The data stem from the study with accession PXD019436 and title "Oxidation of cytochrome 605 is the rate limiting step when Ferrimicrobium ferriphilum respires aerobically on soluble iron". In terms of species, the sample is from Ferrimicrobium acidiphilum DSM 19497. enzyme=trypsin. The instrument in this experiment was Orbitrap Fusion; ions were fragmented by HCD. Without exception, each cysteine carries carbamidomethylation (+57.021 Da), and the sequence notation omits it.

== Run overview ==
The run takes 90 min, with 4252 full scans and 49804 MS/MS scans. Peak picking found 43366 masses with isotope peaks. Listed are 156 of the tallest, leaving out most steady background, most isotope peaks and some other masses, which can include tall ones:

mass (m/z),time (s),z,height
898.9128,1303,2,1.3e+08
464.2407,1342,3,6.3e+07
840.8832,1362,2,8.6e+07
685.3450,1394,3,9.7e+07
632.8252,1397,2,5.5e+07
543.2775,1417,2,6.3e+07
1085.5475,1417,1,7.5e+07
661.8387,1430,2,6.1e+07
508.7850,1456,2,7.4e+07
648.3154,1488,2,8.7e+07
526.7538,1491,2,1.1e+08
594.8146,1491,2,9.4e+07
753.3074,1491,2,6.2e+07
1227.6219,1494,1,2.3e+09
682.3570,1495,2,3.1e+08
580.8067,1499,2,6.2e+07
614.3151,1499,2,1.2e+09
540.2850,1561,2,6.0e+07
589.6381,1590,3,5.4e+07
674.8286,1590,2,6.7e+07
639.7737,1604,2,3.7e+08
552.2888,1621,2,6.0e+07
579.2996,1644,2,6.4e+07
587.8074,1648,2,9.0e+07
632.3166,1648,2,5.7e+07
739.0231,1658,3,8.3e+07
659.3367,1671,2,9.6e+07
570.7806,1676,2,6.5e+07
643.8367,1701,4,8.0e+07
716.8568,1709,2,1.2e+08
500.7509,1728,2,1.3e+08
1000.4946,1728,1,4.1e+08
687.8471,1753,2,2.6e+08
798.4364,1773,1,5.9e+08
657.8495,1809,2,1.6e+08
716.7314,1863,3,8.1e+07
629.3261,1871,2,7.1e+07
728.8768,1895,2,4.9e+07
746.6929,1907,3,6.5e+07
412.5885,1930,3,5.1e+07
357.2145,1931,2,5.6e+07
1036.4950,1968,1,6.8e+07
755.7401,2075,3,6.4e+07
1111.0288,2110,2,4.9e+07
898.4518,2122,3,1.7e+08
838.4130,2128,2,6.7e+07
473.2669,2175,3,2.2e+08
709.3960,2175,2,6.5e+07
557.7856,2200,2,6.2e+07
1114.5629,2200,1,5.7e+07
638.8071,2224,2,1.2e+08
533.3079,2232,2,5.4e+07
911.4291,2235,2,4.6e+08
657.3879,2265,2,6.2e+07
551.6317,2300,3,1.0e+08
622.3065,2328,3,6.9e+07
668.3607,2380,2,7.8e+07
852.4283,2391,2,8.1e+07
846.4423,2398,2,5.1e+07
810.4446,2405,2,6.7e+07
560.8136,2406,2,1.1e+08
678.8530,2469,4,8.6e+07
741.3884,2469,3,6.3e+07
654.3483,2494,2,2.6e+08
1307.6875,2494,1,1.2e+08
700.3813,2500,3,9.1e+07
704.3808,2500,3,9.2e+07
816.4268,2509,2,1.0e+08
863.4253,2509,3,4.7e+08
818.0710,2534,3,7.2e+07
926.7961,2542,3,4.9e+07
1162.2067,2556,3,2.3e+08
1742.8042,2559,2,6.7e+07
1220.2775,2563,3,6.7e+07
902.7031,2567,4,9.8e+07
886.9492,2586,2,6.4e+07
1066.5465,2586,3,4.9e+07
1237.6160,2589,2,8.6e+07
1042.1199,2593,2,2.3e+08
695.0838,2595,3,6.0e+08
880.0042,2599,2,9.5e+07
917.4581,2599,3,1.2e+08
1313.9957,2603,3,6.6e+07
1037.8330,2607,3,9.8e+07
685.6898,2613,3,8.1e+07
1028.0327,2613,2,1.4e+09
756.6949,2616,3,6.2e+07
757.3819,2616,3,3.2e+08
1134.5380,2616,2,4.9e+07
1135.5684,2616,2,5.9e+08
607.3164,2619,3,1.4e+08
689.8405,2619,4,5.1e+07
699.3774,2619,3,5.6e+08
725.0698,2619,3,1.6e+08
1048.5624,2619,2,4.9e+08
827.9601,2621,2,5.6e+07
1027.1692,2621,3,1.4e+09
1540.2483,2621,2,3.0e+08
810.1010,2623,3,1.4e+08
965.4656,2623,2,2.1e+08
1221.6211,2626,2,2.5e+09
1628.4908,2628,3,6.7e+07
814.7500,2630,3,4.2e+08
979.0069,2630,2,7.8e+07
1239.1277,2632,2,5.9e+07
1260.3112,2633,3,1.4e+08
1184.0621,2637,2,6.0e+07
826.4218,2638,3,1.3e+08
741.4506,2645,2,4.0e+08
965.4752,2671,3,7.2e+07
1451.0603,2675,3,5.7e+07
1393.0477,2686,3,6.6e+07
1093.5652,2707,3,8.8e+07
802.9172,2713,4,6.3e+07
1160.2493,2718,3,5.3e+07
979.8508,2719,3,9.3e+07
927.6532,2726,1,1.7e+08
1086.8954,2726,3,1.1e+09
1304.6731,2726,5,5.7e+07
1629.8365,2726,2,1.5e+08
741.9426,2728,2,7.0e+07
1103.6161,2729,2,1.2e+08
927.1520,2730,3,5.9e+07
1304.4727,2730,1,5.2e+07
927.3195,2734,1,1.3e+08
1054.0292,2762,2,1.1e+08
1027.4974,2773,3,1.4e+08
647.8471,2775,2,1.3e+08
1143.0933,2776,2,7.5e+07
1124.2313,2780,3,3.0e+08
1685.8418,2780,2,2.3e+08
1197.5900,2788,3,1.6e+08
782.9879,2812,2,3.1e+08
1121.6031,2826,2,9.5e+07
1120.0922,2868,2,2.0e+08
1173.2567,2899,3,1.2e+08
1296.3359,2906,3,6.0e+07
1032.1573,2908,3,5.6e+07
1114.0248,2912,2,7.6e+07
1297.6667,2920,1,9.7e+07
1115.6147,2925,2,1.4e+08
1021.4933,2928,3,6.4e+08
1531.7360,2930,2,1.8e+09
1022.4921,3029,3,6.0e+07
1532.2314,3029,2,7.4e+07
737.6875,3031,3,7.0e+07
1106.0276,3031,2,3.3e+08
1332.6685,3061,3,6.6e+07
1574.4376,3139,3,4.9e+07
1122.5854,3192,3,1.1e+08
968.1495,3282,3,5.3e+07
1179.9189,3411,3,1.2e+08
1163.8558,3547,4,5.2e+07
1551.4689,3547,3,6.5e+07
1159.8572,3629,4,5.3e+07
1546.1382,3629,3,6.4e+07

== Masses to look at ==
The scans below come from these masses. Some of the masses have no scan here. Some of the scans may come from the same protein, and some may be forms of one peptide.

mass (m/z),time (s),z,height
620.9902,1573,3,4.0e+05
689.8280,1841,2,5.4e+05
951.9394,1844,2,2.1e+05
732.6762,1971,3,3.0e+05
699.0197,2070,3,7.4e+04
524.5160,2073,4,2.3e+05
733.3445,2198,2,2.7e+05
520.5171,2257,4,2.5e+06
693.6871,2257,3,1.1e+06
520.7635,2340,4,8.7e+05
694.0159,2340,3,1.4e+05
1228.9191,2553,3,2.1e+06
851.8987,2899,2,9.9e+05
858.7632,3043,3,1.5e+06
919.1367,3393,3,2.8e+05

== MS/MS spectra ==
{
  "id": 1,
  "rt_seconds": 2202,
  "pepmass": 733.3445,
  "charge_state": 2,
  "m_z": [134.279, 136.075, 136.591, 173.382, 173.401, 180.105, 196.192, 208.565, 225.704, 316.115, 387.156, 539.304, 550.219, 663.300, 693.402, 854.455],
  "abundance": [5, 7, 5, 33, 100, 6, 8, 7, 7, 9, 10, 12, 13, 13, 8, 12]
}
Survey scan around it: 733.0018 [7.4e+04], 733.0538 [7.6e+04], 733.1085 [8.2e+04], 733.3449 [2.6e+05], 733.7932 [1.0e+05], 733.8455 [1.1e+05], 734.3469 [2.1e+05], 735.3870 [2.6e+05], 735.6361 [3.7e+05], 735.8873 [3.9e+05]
Best hit: DAEAYLGDTVNQAV (high)
Peak assignments:
imm(Y)	136.075
b3	316.115
b4	387.156
b5	550.219
b6	663.300

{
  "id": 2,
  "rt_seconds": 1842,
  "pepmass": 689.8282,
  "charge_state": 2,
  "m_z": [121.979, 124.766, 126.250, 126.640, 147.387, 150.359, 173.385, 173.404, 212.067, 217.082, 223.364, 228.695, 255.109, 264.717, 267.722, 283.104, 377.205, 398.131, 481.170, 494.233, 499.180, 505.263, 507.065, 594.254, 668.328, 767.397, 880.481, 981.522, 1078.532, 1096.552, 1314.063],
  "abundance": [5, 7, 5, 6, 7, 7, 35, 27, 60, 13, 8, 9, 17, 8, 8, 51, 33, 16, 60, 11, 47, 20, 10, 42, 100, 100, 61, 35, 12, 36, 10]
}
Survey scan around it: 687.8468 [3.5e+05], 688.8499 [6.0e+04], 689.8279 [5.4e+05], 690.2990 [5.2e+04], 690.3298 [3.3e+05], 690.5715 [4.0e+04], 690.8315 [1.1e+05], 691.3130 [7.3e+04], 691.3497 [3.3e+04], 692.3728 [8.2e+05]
Best hit: N[Ammonia-loss]NADTLVYQTEK (very low); NN[Ammonia-loss]ADTLVYQTEK (very low)
Peak assignments (first sequence):
b2	212.067
internal DT	217.082
a3	255.109
b3	283.104
y3	377.205
b4	398.131
b5-H2O	481.170
b5	499.180
y4	505.263
b6-H2O	594.254
y5	668.328
y6	767.397
y7	880.481
y8	981.522
y9	1096.552

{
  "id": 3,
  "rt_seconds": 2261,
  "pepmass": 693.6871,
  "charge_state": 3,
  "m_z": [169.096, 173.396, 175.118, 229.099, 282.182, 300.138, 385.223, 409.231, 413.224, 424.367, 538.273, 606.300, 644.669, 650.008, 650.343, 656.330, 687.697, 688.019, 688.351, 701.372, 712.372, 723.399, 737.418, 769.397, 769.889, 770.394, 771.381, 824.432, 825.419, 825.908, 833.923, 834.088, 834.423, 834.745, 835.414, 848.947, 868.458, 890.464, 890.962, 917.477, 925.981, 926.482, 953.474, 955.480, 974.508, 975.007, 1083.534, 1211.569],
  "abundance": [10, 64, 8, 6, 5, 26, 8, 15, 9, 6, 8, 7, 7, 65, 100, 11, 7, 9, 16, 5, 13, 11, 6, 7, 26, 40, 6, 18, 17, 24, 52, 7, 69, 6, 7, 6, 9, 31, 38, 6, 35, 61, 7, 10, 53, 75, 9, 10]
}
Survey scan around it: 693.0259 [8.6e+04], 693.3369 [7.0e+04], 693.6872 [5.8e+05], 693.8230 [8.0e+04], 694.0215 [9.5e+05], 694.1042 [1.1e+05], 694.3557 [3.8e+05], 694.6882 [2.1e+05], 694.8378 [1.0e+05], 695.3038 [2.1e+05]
Best hit: MPAIQDLVQQMTGKEPHR (very high)
Peak assignments:
y1	175.118
b2	229.099
internal PAI	282.182
b3	300.138
y3	409.231
b4	413.224
y4	538.273
y10^2+	606.300
y17^3+	650.008
y17^3+ isotope	650.343
p-NH3^3+	688.019
p-NH3^3+ isotope	688.351
y12^2+	712.372
y6	723.399
b7	769.397
y13^2+	769.889
y13^2+ isotope	770.394
y7	824.432
y14-NH3^2+	825.419
y14^2+	833.923
y14^2+ isotope	834.423
b8	868.458
y15^2+	890.464
y15^2+ isotope	890.962
y16-NH3^2+	917.477
y16^2+	925.981
y16^2+ isotope	926.482
y8	955.480
y17^2+	974.508
y17^2+ isotope	975.007
y9	1083.534

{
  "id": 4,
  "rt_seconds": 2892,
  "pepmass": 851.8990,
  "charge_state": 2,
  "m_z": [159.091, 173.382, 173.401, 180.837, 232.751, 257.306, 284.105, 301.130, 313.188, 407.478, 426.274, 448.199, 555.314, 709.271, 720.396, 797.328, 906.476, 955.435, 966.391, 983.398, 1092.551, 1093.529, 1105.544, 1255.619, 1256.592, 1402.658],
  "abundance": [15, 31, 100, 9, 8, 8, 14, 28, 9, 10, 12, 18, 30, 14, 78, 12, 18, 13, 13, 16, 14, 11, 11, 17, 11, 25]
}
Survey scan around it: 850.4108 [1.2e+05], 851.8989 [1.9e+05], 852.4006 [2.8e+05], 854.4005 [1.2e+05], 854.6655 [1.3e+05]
Best hit: WNFYDAWPSKIEF (high)
Peak assignments:
imm(W)	159.091
b2-NH3	284.105
b2	301.130
internal PSK	313.188
internal PSKI	426.274
b3	448.199
internal PSKIE	555.314
b5-NH3	709.271
y6	720.396
b6	797.328
y7	906.476
b7-NH3	966.391
b7	983.398
y9	1092.551
y10	1255.619
y11	1402.658

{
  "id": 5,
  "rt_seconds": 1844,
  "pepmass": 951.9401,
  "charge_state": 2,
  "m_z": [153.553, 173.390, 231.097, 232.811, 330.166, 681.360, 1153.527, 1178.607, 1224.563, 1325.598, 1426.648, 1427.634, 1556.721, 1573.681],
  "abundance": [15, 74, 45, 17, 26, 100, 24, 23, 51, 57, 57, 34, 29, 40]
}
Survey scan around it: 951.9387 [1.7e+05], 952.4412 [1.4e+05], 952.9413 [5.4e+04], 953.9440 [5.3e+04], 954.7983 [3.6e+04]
Best hit: TEVFTTADDNQPSVEIH (high)
Peak assignments:
b2	231.097
b3	330.166
y6	681.360
y10	1153.527
y11	1224.563
y12	1325.598
y13	1426.648

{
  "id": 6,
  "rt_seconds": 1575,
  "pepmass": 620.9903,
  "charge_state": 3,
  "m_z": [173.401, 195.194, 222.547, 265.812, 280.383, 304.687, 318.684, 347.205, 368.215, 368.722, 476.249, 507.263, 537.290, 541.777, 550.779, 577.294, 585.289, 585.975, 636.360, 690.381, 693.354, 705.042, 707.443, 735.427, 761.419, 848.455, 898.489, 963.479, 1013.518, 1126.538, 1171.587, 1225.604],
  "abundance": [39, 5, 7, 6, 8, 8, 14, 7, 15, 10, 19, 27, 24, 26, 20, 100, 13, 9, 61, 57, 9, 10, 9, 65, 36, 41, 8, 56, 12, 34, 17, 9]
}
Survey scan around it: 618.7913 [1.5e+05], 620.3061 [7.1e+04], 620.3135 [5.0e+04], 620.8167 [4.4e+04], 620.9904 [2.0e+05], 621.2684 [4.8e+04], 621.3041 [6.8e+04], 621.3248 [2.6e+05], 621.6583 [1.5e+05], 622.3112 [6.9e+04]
Best hit: RHGSVVVYDSALTETAR (very high)
Peak assignments:
b6^2+	318.684
y3	347.205
b7^2+	368.215
y4	476.249
b9^2+	507.263
b5	537.290
b10-H2O^2+	541.777
b10^2+	550.779
y5	577.294
b6	636.360
y6	690.381
b7	735.427
y7	761.419
y8	848.455
b8	898.489
y9	963.479
b9	1013.518
y10	1126.538
b11	1171.587
y11	1225.604

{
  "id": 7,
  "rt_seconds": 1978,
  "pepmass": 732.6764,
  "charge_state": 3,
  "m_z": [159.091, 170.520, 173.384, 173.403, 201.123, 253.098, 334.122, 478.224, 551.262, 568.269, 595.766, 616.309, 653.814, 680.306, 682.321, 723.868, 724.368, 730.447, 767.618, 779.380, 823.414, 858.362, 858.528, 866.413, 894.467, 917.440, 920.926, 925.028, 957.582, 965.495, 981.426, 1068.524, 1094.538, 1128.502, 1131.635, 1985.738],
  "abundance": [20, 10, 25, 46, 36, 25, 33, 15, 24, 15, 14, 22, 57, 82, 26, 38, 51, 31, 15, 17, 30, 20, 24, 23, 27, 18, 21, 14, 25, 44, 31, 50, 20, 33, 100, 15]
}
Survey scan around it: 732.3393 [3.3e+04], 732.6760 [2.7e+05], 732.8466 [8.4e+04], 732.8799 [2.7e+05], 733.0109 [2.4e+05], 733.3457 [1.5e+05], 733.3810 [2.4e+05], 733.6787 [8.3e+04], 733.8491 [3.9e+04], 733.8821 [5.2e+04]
Best hit: DLQEDKEPLFDSVEQM[Oxidation]TR (high)
Peak assignments:
a2	201.123
b8^2+	478.224
y4	551.262
y5-CH4SO	616.309
y5	680.306
y6	779.380
y7	866.413
y8-CH4SO	917.440
y8	981.426
b9	1068.524
y9	1128.502

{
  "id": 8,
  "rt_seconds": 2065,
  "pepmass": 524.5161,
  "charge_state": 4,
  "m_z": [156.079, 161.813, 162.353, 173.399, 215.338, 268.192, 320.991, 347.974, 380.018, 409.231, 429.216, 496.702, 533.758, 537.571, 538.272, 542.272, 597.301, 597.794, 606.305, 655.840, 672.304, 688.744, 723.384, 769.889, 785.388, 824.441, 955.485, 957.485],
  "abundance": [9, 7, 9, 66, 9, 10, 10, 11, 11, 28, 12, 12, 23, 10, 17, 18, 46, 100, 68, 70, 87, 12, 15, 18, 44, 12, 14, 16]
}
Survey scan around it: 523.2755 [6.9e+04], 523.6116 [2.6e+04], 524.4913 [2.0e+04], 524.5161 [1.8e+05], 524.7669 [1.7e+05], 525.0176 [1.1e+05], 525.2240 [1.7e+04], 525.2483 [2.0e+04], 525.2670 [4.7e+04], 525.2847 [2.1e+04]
Against scan 3, the neutral mass is about 16.00 Da heavier. The peaks in common include that scan's y3, y4, y6, y7, y8, y10^2+ and y13^2+. Shifted by that mass: scan 3's b4 to 429.216, b7 to 785.388.
Best hit: M[Oxidation]PAIQDLVQQMTGKEPHR (very high)
Peak assignments:
y3	409.231
b4	429.216
y9-NH3^2+	533.758
y4	538.272
y9^2+	542.272
y10-H2O^2+	597.301
y10-NH3^2+	597.794
y10^2+	606.305
y11^2+	655.840
b6	672.304
y6	723.384
y13^2+	769.889
b7	785.388
y7	824.441
y8	955.485

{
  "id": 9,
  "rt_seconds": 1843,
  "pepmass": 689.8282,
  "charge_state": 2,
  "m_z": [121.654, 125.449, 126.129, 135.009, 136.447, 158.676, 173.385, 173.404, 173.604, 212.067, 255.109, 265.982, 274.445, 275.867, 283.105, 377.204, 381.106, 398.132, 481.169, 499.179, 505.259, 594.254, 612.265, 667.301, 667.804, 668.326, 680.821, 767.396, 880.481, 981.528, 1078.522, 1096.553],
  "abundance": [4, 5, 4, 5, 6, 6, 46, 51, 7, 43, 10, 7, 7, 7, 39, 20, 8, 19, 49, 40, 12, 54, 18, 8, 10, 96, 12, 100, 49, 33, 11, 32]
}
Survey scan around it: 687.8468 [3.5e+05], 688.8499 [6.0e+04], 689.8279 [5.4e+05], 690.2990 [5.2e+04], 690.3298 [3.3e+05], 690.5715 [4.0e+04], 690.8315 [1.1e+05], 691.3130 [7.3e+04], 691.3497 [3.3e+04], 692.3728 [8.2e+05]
Best hit: N[Ammonia-loss]NADTLVYQTEK (very low); NN[Ammonia-loss]ADTLVYQTEK (very low)
Peak assignments (first sequence):
b2	212.067
a3	255.109
b3	283.105
y3	377.204
b4-NH3	381.106
b4	398.132
b5-H2O	481.169
b5	499.179
y4	505.259
b6-H2O	594.254
b6	612.265
y5	668.326
p-H2O^2+	680.821
y6	767.396
y7	880.481
y8	981.528
y9	1096.553

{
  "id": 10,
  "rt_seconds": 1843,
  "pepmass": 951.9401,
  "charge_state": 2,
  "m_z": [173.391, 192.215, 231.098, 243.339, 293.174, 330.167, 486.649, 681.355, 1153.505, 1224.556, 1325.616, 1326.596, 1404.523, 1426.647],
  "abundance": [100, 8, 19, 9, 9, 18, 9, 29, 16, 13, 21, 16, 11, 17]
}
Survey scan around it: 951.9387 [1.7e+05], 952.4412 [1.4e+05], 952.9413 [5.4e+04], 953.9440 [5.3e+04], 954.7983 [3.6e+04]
Same precursor as scan 5 and at about the same time. The peaks in common include scan 5's b2, b3, y6, y10, y11, y12 and y13.
Best hit: TEVFTTADDNQPSVEIH (high)
Peak assignments:
b2	231.098
b3	330.167
y6	681.355
y10	1153.505
y11	1224.556
y12	1325.616
y13	1426.647

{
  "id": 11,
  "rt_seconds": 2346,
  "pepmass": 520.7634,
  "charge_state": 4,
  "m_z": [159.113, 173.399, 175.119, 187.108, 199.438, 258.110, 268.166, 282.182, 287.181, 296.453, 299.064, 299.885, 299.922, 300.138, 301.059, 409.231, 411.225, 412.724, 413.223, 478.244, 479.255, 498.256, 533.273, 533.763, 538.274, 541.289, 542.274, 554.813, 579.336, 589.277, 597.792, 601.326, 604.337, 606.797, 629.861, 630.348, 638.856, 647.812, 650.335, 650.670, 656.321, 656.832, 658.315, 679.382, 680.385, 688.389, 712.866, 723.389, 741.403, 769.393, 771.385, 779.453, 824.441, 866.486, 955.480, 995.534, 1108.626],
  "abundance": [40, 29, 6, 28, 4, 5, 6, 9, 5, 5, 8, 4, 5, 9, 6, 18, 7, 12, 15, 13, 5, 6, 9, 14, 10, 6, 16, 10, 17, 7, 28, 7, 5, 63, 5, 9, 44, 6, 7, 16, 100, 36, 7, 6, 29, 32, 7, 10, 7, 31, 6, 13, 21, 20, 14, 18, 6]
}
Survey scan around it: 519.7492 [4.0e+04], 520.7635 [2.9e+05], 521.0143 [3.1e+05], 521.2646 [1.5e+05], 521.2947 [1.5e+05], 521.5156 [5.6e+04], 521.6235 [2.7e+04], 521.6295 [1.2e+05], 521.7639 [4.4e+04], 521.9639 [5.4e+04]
Compared with scan 3, this peptide measures about 0.99 Da heavier. Recurring here: scan 3's b4, b7, y1, y3, y4, y6, y7 and y8. Shifted by that mass, divided by the ion's charge: that scan's y10^2+ to 606.797, y12^2+ to 712.866, y17^3+ to 650.335.
Best hit: MPAIQDLVQ[Deamidated]QMTGKEPHR (high); MPAIQDLVQQ[Deamidated]MTGKEPHR (very low)
Peak assignments (first sequence):
y1	175.119
internal Q[Deamidated]Q	258.110
internal PAI	282.182
b3	300.138
y3	409.231
y7^2+	412.724
b4	413.223
y8^2+	478.244
y9-H2O^2+	533.273
y9-NH3^2+	533.763
y4	538.274
y9^2+	542.274
y10-H2O^2+	597.792
y10^2+	606.797
y11-NH3^2+	647.812
y17^3+	650.335
y11^2+	656.321
y12^2+	712.866
y6	723.389
a7	741.403
b7	769.393
y7	824.441
y8	955.480

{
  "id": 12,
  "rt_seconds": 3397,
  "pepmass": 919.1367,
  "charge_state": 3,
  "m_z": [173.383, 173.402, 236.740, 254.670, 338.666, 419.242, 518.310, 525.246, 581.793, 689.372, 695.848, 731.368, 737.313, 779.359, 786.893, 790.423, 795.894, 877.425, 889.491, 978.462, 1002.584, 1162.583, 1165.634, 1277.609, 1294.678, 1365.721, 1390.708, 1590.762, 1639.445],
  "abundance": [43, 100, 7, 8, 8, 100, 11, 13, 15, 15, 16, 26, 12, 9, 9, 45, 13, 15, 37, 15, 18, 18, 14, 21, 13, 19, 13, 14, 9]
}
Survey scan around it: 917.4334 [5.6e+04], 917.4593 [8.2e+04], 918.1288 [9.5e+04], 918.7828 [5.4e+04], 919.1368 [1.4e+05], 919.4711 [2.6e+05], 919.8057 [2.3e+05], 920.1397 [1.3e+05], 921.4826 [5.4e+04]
Best hit: QAASSEYLQAIDIAEYLVTNGVPFR (very high)
Peak assignments:
y3	419.242
y4	518.310
y6	689.372
b7	737.313
y7	790.423
y8	889.491
b9	978.462
y9	1002.584
b11	1162.583
y10	1165.634
b12	1277.609
y11	1294.678
y12	1365.721
b13	1390.708
b15	1590.762

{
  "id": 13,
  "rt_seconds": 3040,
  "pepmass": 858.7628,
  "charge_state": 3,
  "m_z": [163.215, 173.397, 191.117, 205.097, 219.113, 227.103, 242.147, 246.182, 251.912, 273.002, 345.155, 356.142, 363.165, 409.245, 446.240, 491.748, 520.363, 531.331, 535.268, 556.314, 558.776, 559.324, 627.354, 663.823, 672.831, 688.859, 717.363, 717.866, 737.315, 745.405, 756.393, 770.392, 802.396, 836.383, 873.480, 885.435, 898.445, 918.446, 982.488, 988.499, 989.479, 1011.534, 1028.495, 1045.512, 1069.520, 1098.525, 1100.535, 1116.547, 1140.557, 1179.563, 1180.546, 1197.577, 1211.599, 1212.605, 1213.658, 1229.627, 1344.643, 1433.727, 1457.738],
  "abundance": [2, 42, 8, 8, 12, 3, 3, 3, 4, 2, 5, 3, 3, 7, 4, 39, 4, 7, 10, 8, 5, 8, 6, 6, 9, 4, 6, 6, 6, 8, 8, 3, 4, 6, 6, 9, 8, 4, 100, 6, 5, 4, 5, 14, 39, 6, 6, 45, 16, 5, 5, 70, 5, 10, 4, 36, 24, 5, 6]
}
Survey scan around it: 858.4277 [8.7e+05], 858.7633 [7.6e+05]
Best hit: none found

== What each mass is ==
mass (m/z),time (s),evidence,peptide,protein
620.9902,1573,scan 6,RHGSVVVYDSALTETAR,T4-like virus tail tube protein gp19 (A0A0D8FVS7)
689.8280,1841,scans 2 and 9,N[Ammonia-loss]NADTLVYQTEK (only a guess),"dnaK, if the peptide is right"
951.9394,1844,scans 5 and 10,TEVFTTADDNQPSVEIH,dnaK
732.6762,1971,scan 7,DLQEDKEPLFDSVEQM[Oxidation]TR,argH
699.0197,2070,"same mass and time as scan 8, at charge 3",M[Oxidation]PAIQDLVQQMTGKEPHR,dnaK
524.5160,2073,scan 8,M[Oxidation]PAIQDLVQQMTGKEPHR,dnaK
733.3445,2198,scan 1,DAEAYLGDTVNQAV,dnaK
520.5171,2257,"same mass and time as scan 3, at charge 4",MPAIQDLVQQMTGKEPHR,dnaK
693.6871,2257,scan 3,MPAIQDLVQQMTGKEPHR,dnaK
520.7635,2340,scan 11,MPAIQDLVQ[Deamidated]QMTGKEPHR (site uncertain),dnaK
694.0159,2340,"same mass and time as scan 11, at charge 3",MPAIQDLVQ[Deamidated]QMTGKEPHR (site uncertain),dnaK
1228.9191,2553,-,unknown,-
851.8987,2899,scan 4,WNFYDAWPSKIEF,T4-like virus tail tube protein gp19 (A0A0D8FVS7)
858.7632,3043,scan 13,unknown,-
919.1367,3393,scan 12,QAASSEYLQAIDIAEYLVTNGVPFR,argH

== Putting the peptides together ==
- Scans 1, 3, 5, 8, 10 and 11: 3 peptides of Chaperone protein DnaK (dnaK, A0A0D8FY77). These scans cover residues 102-115, 318-335 and 395-411 of its 618 residues. Scans 2 and 9 may belong here too.
- Scans 4 and 6: 2 peptides of T4-like virus tail tube protein gp19 (FEAC_09130, A0A0D8FVS7). These scans cover residues 105-134 of its 160 residues.
- Scans 7 and 12: 2 peptides of Argininosuccinate lyase (argH, A0A0D8FQB4). These scans cover residues 319-336 and 357-381 of its 466 residues.